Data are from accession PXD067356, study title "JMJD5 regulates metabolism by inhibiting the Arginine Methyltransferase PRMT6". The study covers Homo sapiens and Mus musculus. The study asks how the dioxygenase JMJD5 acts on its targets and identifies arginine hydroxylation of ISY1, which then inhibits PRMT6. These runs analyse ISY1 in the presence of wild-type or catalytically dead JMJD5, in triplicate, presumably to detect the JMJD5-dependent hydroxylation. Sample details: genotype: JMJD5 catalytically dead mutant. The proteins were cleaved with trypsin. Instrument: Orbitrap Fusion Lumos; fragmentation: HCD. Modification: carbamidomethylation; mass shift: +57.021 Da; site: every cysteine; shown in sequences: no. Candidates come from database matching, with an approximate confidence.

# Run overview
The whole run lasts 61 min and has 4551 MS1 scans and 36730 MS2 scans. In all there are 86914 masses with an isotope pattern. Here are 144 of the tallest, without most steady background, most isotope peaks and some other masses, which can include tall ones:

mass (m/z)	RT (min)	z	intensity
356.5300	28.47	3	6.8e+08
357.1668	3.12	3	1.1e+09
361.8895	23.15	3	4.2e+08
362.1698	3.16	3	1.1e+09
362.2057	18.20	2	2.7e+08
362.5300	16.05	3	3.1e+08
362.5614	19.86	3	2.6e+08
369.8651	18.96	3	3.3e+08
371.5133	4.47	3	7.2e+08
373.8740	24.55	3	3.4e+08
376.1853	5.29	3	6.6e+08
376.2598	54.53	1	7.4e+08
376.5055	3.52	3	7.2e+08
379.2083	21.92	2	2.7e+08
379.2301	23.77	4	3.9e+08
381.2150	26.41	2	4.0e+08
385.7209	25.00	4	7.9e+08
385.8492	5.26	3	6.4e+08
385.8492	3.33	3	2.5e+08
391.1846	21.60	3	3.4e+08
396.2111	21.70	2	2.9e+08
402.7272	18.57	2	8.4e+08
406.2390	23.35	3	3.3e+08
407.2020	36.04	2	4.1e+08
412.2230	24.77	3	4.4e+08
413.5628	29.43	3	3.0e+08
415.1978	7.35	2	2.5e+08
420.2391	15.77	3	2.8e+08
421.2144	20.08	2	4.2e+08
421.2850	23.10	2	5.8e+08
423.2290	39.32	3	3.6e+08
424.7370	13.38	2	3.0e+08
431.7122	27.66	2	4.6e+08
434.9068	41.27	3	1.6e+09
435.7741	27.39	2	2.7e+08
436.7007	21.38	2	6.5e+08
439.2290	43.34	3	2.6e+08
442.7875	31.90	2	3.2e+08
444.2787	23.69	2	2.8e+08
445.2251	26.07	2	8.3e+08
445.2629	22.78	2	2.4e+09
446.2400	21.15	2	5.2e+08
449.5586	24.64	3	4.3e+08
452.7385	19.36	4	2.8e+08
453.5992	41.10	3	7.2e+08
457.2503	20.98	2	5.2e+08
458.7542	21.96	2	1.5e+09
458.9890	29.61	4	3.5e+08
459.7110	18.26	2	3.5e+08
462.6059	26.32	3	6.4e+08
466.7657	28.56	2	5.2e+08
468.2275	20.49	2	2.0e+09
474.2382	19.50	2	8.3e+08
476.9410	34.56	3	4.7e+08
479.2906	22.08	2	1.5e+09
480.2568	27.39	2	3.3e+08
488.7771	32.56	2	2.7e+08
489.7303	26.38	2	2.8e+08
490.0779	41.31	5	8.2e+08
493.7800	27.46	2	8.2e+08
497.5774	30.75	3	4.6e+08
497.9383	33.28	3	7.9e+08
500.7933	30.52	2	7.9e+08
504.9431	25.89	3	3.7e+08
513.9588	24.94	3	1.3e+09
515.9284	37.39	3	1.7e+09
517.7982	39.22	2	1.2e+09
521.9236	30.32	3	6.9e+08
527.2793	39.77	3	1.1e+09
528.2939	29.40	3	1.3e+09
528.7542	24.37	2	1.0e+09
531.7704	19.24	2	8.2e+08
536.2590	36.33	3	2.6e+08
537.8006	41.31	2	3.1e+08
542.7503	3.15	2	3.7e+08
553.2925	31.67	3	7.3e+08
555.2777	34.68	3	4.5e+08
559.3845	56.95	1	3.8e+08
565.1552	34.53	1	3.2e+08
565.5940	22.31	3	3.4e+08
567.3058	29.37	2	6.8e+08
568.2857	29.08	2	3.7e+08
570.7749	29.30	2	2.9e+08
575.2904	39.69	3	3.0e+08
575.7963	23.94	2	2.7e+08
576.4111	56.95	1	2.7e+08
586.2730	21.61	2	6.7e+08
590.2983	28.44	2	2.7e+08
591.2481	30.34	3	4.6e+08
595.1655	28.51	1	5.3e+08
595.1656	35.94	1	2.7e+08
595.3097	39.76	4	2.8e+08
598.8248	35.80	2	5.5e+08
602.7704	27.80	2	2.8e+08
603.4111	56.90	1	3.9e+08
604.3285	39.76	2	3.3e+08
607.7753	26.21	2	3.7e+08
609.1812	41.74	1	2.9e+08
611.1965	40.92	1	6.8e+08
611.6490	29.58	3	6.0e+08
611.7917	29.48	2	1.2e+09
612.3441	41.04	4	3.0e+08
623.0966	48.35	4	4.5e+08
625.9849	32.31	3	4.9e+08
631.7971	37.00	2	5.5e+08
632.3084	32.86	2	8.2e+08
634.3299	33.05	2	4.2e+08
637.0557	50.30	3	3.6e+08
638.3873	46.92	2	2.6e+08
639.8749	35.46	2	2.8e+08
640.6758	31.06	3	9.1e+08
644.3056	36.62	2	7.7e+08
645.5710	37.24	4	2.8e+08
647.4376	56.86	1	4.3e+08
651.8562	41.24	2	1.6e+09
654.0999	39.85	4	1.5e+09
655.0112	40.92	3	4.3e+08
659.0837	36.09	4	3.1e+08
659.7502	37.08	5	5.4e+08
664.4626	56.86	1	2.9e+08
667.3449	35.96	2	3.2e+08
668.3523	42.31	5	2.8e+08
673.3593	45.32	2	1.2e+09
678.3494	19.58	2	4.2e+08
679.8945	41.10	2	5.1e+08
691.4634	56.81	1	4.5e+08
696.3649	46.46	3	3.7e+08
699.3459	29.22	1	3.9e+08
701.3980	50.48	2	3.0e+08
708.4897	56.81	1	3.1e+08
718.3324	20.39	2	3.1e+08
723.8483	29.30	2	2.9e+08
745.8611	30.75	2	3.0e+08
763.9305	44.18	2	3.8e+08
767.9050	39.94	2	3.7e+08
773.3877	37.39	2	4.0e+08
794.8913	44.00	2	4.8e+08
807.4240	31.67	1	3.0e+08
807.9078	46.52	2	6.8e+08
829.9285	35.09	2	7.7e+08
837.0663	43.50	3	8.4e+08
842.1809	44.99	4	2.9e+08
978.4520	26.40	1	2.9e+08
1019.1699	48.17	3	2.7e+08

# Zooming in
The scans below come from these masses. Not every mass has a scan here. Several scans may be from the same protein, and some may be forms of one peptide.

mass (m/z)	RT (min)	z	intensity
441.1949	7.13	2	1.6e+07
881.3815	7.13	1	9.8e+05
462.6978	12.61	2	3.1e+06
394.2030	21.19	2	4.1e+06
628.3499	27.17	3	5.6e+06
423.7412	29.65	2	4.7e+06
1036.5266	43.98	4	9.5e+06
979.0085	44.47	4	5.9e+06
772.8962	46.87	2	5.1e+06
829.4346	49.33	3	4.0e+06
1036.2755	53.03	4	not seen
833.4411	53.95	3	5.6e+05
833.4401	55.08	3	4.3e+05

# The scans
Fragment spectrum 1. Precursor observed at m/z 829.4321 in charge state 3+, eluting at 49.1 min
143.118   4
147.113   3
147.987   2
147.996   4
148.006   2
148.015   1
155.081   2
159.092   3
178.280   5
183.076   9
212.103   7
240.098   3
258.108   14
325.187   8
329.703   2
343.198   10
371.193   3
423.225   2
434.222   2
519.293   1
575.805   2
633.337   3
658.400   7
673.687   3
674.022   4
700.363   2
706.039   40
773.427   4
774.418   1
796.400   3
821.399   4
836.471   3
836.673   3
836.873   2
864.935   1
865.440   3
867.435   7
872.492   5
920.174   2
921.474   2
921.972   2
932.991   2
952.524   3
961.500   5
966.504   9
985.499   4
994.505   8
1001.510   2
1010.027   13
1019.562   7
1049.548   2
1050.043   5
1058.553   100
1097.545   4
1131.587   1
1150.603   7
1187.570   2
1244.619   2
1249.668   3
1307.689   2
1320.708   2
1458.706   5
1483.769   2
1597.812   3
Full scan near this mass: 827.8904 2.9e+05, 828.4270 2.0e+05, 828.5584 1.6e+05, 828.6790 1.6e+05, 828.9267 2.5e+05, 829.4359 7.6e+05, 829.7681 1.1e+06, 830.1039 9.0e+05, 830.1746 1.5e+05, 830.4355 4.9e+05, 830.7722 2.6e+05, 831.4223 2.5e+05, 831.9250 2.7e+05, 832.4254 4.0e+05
Ions assigned: y1 (147.113); y5 (658.400); y5++ (329.703); y6 (773.427); y7 (872.492); y8 (1019.562); y9 (1150.603); y9++ (575.805); y10 (1249.668); y11 (1320.708); y12 (1483.769); y13 (1597.812); y16++ (932.991); y17++ (961.500); y18++ (1010.027); y19++ (1058.553); b3 (258.108); b4 (371.193); y18-NH3++ (1001.510); y19-H2O++ (1049.548); b2-H2O (183.076); b3-H2O (240.098); a4 (343.198); internal PG (155.081); internal GPAV (325.187); internal PPGPAV (519.293); y19-H2O++ iso1 (1050.043)
Interpretation: EAGIPPGPAVNYAVMFVDNRIQK
Probability correct: 99%

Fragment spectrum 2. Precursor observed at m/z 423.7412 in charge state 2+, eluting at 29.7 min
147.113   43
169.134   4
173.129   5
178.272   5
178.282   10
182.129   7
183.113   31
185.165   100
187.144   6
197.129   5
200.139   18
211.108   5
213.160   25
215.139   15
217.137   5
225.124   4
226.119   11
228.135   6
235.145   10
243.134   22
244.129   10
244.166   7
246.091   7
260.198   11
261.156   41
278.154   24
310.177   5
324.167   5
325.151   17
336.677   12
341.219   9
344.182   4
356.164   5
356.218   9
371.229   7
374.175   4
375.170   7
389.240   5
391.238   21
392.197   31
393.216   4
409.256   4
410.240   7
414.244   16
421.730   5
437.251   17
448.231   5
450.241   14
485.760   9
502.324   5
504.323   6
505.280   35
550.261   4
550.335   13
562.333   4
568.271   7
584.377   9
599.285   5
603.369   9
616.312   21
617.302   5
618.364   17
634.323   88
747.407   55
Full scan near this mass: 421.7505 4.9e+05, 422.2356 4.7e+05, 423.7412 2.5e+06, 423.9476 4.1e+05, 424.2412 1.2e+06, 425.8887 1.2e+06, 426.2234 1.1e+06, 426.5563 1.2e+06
Ions assigned: y1 (147.113); y2 (261.156); y3 (392.197); y4 (505.280); y5 (634.323); y6 (747.407); b2 (213.160); y2-NH3 (244.129); y3-NH3 (375.170); y5-H2O (616.312); y5-NH3 (617.302); a2 (185.165); internal LE-CO (215.139); internal LE-H2O (225.124); internal LE (243.134); internal MN (246.091); internal ELM-H2O (356.164); internal LEL (356.218); internal ELM (374.175)
Interpretation: VLELMNK
Probability correct: 95%
Probably mixed in: LSHETVTIELK [z=3] - y2 (260.198); y3 (389.240); y4 (502.324); b5 (568.271); y5 (603.369)

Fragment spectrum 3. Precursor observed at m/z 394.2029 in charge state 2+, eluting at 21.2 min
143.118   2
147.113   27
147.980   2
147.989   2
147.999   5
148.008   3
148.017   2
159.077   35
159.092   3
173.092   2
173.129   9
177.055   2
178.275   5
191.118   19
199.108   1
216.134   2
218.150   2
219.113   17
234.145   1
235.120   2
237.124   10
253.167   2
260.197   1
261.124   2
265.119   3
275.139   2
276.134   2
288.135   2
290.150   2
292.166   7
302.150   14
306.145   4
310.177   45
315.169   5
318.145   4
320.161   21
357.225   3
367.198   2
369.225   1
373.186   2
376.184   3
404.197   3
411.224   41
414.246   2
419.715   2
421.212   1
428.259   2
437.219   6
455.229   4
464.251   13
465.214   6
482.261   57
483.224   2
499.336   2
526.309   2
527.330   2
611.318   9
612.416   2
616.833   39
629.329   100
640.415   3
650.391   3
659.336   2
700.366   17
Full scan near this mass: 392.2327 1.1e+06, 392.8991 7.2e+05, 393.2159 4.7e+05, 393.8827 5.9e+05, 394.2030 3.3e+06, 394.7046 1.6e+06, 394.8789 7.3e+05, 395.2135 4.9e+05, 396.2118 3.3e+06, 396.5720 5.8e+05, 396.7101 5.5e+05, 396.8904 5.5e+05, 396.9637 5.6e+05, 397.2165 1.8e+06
Ions assigned: y1 (147.113); y2 (310.177); y3 (411.224); y4 (482.261); y5 (629.329); y5++ (315.169); y6 (700.366); b2 (159.077); b3 (306.145); y2-H2O (292.166); y4-H2O (464.251); y5-H2O (611.318); b3-H2O (288.135); internal AT (173.092); internal AF-CO (191.118); internal AF (219.113); internal TY-CO (237.124); internal TY (265.119); internal AFA (290.150); internal FAT-H2O (302.150); internal FAT (320.161); internal FATY (483.224)
Interpretation: SAFATYK
Probability correct: 99%

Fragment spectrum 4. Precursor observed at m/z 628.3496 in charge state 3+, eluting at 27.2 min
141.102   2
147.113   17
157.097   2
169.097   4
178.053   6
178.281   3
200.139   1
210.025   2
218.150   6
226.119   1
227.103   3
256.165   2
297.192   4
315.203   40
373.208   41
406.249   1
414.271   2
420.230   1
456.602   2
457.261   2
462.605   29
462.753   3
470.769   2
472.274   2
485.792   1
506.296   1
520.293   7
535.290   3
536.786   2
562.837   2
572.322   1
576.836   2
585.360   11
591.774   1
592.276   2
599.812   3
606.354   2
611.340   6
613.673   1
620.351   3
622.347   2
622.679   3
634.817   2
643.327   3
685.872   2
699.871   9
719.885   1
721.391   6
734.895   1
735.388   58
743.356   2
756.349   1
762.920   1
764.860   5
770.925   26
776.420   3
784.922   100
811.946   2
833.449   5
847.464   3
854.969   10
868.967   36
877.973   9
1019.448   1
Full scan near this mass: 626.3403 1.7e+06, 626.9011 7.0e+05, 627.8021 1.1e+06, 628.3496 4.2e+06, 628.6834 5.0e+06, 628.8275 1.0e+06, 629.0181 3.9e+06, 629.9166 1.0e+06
Ions assigned: y1 (147.113); y2 (218.150); y3 (315.203); y4 (414.271); b8++ (406.249); b9++ (470.769); b10++ (535.290); b11++ (599.812); b12++ (643.327); b13++ (699.871); b14++ (735.388); b15++ (784.922); b16++ (833.449); b17++ (868.967); y2-H2O (200.139); y3-H2O (297.192); y13-NH3++ (719.885); y15-NH3++ (811.946); y16-NH3++ (847.464); b3-H2O (226.119); b12-NH3++ (634.817); prec-H2O+++ (622.347); prec-NH3+++ (622.679); internal PA-CO (141.102); internal PA (169.097); internal AAL (256.165)
Interpretation: ATAALARREEESLAVPAK
Probability correct: 99%

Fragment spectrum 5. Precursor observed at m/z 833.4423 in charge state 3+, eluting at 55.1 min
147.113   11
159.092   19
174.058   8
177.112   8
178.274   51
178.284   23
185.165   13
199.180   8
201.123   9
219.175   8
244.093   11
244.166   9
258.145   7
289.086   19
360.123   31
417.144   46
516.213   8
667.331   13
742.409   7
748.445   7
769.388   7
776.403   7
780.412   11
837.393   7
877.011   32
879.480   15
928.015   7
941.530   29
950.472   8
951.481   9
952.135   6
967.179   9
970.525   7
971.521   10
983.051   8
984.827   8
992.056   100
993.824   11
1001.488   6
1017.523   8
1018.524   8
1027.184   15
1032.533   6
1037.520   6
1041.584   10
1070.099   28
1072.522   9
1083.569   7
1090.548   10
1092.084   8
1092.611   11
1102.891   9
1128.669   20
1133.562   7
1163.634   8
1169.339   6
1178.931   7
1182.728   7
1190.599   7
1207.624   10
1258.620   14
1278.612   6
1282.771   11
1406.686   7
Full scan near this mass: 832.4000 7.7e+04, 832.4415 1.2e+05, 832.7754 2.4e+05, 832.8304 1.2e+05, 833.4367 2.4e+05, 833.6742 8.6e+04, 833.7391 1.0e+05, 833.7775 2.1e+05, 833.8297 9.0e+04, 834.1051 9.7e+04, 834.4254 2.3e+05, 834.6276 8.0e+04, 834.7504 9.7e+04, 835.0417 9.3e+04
Ions assigned: y1 (147.113); y11 (1282.771); y13++ (748.445); y16++ (877.011); y17++ (941.530); y18++ (992.056); y19++ (1041.584); y20++ (1070.099); b1 (174.058); b2 (289.086); b3 (360.123); b4 (417.144); b5 (516.213); y18-H2O++ (983.051); internal VT (201.123); internal DAG (244.093); internal GVT (258.145)
Interpretation: [+42.0106]-MDAGVTESGLNVTLTIRLLMHGK
Probability correct: 90%

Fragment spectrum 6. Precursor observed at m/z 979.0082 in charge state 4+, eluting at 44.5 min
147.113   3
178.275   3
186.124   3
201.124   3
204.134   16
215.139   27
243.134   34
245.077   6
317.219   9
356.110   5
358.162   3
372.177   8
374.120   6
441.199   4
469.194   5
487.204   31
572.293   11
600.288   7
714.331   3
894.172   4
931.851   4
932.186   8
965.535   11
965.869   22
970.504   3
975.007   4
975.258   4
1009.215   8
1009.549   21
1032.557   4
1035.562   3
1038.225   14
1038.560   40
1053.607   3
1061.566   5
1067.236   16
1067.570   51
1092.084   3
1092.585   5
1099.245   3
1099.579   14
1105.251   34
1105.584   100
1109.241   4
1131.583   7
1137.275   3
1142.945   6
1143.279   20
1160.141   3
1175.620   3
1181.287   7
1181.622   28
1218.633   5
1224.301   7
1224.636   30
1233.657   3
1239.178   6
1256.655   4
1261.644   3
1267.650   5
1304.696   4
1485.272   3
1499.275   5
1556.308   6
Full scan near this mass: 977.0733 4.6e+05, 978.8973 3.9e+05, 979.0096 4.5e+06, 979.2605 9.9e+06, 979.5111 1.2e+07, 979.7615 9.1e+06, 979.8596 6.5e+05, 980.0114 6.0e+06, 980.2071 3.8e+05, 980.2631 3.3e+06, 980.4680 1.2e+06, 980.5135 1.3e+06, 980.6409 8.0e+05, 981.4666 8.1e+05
Ions assigned: y1 (147.113); y2 (204.134); y3 (317.219); y11 (1131.583); y20++ (1053.607); y27+++ (931.851); y28+++ (965.535); y29+++ (1009.215); y30+++ (1038.225); y31+++ (1067.236); y32+++ (1105.251); y33+++ (1142.945); y34+++ (1181.287); y35+++ (1224.301); b2 (243.134); b3 (372.177); b4 (487.204); b5 (600.288); b6 (714.331); y2-H2O (186.124); b4-H2O (469.194); a2 (215.139); a5 (572.293); internal EED-H2O (356.110); internal EDI (358.162); internal EED (374.120); y27+++ iso1 (932.186); y28+++ iso1 (965.869); y29+++ iso1 (1009.549); y30+++ iso1 (1038.560); y31+++ iso1 (1067.570); y32+++ iso1 (1105.584); y33+++ iso1 (1143.279); y34+++ iso1 (1181.622); y35+++ iso1 (1224.636)
Interpretation: LEEDINSSMTNSTAASRPPVTLRLVVPATQCGSLIGK
Probability correct: 90%

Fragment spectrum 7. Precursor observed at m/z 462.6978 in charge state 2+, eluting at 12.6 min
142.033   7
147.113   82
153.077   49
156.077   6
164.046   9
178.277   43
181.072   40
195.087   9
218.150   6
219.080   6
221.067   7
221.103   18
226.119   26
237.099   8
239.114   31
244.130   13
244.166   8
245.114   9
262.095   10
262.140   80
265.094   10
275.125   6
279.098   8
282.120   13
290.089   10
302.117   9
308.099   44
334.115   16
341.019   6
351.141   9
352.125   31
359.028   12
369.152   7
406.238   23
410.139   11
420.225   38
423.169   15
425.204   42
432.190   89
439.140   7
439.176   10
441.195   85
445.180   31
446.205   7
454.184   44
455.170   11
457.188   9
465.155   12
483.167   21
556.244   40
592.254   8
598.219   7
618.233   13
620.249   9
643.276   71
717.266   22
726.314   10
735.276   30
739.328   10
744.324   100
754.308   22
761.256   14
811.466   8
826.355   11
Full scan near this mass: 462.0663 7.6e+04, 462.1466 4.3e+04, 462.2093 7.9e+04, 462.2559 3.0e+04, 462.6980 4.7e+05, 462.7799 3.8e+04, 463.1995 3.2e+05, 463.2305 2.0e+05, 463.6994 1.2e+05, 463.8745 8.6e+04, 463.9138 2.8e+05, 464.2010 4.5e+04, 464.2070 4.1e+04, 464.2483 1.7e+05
Ions assigned: y1 (147.113); y2 (262.140); y3 (425.204); y4 (556.244); y5 (643.276); y6 (744.324); b1 (181.072); b2 (282.120); b3 (369.152); y2-H2O (244.130); y2-NH3 (245.114); y6-H2O (726.314); b3-H2O (351.141); a1 (153.077); prec-NH3++ (454.184); internal SM (219.080); internal YD (279.098); internal MYD (410.139)
Interpretation: [+43.0058]-HTSMYDK
Probability correct: 90%

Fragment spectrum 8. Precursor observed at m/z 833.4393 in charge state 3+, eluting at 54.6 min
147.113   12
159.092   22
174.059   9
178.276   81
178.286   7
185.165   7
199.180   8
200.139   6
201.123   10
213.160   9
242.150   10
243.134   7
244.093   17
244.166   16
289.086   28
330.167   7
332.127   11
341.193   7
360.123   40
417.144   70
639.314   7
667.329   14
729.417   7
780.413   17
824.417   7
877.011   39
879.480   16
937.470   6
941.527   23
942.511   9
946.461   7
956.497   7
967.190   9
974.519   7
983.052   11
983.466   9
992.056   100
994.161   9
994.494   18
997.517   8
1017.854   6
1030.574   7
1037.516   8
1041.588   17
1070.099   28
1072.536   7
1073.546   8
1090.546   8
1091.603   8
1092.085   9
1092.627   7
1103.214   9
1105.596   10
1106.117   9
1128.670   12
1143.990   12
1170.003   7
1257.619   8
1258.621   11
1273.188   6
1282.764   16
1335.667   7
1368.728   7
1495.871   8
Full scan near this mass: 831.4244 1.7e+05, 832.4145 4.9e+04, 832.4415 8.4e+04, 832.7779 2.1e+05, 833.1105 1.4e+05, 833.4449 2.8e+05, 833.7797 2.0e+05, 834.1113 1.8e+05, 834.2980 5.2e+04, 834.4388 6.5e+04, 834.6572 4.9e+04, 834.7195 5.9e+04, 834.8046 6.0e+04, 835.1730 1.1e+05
The same precursor as scan 5. Recurring here: that scan's b4, y1, y11, y16++, y17++, y18++, y19++ and y20++.
Ions assigned: y1 (147.113); y3 (341.193); y11 (1282.764); y13 (1495.871); y16++ (877.011); y17++ (941.527); y18++ (992.056); y19++ (1041.588); y20++ (1070.099); b1 (174.059); b2 (289.086); b3 (360.123); b4 (417.144); y18-H2O++ (983.052); a3 (332.127); internal VT (201.123); internal DAG (244.093); internal VTE (330.167)
Interpretation: [+42.0106]-MDAGVTESGLNVTLTIRLLMHGK
Probability correct: 99%
Probably mixed in: GAWSNVLRGMGGAFVLVLYDEIK [z=3] - y5 (667.329); y6 (780.413); y7 (879.480); b10 (1072.536); b13 (1257.619)

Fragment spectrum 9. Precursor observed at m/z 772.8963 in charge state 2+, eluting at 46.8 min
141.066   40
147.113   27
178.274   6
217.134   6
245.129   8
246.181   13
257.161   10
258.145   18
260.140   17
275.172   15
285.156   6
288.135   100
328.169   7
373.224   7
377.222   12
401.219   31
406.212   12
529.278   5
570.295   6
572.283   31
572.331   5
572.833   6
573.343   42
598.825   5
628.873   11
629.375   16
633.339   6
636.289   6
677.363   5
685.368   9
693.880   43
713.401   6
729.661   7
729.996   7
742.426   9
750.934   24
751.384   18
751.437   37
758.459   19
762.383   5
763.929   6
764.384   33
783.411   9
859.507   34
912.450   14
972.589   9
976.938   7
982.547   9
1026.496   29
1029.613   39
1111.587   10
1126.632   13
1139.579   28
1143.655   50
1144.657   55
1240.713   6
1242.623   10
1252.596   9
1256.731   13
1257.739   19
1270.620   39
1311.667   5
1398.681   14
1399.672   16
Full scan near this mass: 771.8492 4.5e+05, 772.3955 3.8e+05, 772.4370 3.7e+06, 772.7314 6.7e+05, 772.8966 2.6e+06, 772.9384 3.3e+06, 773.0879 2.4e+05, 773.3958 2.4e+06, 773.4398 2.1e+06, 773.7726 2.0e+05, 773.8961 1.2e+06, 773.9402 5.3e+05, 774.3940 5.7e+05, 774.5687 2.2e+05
Ions assigned: y1 (147.113); y2 (275.172); y3 (406.212); y5 (633.339); y6 (762.383); y12++ (693.880); b7 (783.411); b8 (912.450); b9 (1026.496); b10 (1139.579); b10++ (570.295); b11 (1270.620); b12 (1398.681); y2-H2O (257.161); y2-NH3 (258.145); y12-NH3++ (685.368); a10 (1111.587); a11 (1242.623); prec-NH3++ (764.384); internal NGL (285.156)
Interpretation: [+43.0058]-DNGLRAIENLMQK
Probability correct: 80%

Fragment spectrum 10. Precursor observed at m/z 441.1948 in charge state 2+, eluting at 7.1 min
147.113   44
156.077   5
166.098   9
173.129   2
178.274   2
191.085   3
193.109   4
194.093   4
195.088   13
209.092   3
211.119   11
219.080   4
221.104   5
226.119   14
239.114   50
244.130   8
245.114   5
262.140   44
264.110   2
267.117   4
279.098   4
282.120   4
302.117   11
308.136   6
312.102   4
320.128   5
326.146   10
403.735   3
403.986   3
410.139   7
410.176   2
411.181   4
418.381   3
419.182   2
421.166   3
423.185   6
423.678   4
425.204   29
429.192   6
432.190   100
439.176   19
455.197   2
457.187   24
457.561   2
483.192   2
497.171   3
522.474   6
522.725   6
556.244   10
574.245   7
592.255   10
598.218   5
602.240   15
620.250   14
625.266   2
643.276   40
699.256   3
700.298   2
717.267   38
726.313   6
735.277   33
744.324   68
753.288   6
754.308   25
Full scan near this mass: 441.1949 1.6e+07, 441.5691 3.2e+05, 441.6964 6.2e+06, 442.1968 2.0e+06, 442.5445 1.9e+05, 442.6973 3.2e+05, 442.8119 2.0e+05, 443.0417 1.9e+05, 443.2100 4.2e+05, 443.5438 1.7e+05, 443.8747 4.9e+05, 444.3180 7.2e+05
Compared with scan 7, this peptide measures about 43.01 Da lighter. Recurring here: scan 7's y1, y2, y3, y4, y5 and y6. Shifted by that mass: scan 7's b2 to 239.114, b3 to 326.146.
Ions assigned: y1 (147.113); y2 (262.140); y3 (425.204); y4 (556.244); y5 (643.276); y6 (744.324); b2 (239.114); b3 (326.146); b4 (457.187); b5 (620.250); b6 (735.277); y2-H2O (244.130); y2-NH3 (245.114); y5-H2O (625.266); y6-H2O (726.313); b2-H2O (221.104); b3-H2O (308.136); b4-H2O (439.176); b5-H2O (602.240); b6-H2O (717.267); a2 (211.119); a4 (429.192); a5 (592.255); prec-H2O++ (432.190); internal SM-CO (191.085); internal SM (219.080); internal YD (279.098); internal TSM-H2O (302.117); internal TSM (320.128); internal MYD (410.139); internal TSMY (483.192); internal SMYD (497.171)
Interpretation: HTSMYDK
Probability correct: 99%

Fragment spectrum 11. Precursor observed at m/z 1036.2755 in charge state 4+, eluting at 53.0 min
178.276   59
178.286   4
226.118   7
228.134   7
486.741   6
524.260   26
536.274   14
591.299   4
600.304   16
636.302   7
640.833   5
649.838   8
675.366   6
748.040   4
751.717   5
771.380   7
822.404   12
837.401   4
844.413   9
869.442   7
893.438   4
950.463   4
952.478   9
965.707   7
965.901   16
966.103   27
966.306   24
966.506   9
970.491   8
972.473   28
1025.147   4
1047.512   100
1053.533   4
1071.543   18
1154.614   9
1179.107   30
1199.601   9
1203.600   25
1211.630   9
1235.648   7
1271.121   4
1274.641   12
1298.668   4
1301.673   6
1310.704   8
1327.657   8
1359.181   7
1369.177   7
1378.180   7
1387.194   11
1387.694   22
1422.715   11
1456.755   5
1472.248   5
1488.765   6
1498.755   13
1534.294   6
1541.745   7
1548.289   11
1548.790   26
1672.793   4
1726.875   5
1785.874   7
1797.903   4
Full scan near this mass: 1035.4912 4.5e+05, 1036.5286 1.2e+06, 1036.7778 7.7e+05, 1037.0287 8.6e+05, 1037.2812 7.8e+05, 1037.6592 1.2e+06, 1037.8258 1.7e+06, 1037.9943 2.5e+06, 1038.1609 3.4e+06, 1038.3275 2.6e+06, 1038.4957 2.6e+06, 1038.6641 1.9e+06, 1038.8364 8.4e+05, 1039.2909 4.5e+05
Ions assigned: y5 (636.302); y7 (822.404); y8 (950.463); y9 (1047.512); y9++ (524.260); y11 (1203.600); y12 (1274.641); y14 (1488.765); y22++ (1179.107); y23++ (1235.648); y26++ (1387.194); y27++ (1422.715); y28++ (1472.248); b8 (844.413); b9 (972.473); b9++ (486.741); b10 (1071.543); b10++ (536.274); b11 (1199.601); b11++ (600.304); b12 (1298.668); b12++ (649.838); b15 (1541.745); b15++ (771.380); b16 (1672.793); b17 (1785.874); b17++ (893.438); b24++ (1271.121); b25++ (1327.657); b26++ (1378.180); b29++ (1498.755); b30++ (1548.289); b10-H2O (1053.533); b11-H2O++ (591.299); b12-H2O++ (640.833); b26-H2O++ (1369.177); internal PQ (226.118); internal QV (228.134); y26++ iso1 (1387.694); b30++ iso1 (1548.790)
Interpretation: EIRESTGAQVQVAGDMLPNSTERAITIAGVPQSVTECVK
Probability correct: 99%

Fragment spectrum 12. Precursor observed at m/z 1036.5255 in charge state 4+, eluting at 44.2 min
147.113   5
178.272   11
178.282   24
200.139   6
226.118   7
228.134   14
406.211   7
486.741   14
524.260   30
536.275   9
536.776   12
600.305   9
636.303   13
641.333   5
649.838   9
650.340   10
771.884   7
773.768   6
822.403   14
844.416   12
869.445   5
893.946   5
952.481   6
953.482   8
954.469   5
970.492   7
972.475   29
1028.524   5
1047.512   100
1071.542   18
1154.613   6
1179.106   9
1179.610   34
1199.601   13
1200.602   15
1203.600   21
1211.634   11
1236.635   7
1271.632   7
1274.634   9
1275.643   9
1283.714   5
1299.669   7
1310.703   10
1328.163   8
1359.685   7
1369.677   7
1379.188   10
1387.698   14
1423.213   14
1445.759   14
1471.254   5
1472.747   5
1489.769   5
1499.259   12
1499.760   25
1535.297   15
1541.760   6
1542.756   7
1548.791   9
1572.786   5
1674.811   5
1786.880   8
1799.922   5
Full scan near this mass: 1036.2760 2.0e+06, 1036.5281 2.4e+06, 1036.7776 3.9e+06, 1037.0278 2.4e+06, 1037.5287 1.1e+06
Relative to scan 11, the neutral mass is about 1.00 Da heavier. Recurring here: that scan's b12++, b15, y5, y7, y9, y9++, y11 and y12. Shifted by that mass, divided by the ion's charge: that scan's b25++ to 1328.163, b29++ to 1499.259, b30++ to 1548.791, y22++ to 1179.610, y27++ to 1423.213.
Ions assigned: y1 (147.113); y3 (406.211); y5 (636.303); y7 (822.403); y9 (1047.512); y9++ (524.260); y11 (1203.600); y12 (1274.634); y22++ (1179.610); y27++ (1423.213); y28++ (1472.747); b8 (844.416); b9 (972.475); b9++ (486.741); b10 (1071.542); b10++ (536.275); b11 (1199.601); b11++ (600.305); b12++ (649.838); b15 (1541.760); b25++ (1328.163); b29++ (1499.259); b30++ (1548.791); y26-NH3++ (1379.188); b9-H2O (954.469); b26-H2O++ (1369.677); internal QV-CO (200.139); internal PQ (226.118); internal QV (228.134); b10++ iso1 (536.776); b12++ iso1 (650.340); b11 iso1 (1200.602); y12 iso1 (1275.643); b29++ iso1 (1499.760); b15 iso1 (1542.756)
Interpretation: EIRESTGAQVQVAGDMLPN[+0.9840]STERAITIAGVPQSVTECVK
Probability correct: 65%

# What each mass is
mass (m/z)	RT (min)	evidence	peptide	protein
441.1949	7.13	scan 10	HTSMYDK	GTF3C5
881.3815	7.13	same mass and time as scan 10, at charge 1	HTSMYDK	GTF3C5
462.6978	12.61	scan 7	[+43.0058]-HTSMYDK	GTF3C5
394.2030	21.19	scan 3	SAFATYK	TCF7L2 (or a close relative)
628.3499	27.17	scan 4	ATAALARREEESLAVPAK	C19orf47
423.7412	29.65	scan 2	VLELMNK	NUP93
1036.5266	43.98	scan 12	EIRESTGAQVQVAGDMLPN[+0.9840]STERAITIAGVPQSVTECVK (uncertain)	PCBP1, if the peptide is right
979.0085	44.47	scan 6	LEEDINSSMTNSTAASRPPVTLRLVVPATQCGSLIGK	PCBP1
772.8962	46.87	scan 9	[+43.0058]-DNGLRAIENLMQK (uncertain)	ZNG1B (or a close relative), if the peptide is right
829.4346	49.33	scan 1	EAGIPPGPAVNYAVMFVDNRIQK	C19orf47 (or a close relative)
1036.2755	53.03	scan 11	EIRESTGAQVQVAGDMLPNSTERAITIAGVPQSVTECVK	PCBP1
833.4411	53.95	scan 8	[+42.0106]-MDAGVTESGLNVTLTIRLLMHGK	PCBP1
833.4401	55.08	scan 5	[+42.0106]-MDAGVTESGLNVTLTIRLLMHGK	PCBP1

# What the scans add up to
- Scans 1 and 4: 2 peptides of Uncharacterized protein C19orf47 (C19orf47, Q8N9M1). These scans cover residues 54-76 and 182-199 of its 422 residues. 1 of the peptides could also come from a close relative.
- Scans 5, 6, 8 and 11: 3 peptides of Poly(rC)-binding protein 1 (PCBP1, Q15365). These scans cover residues 1-23, 79-115 and 122-160 of its 356 residues. Scan 12 may belong here too.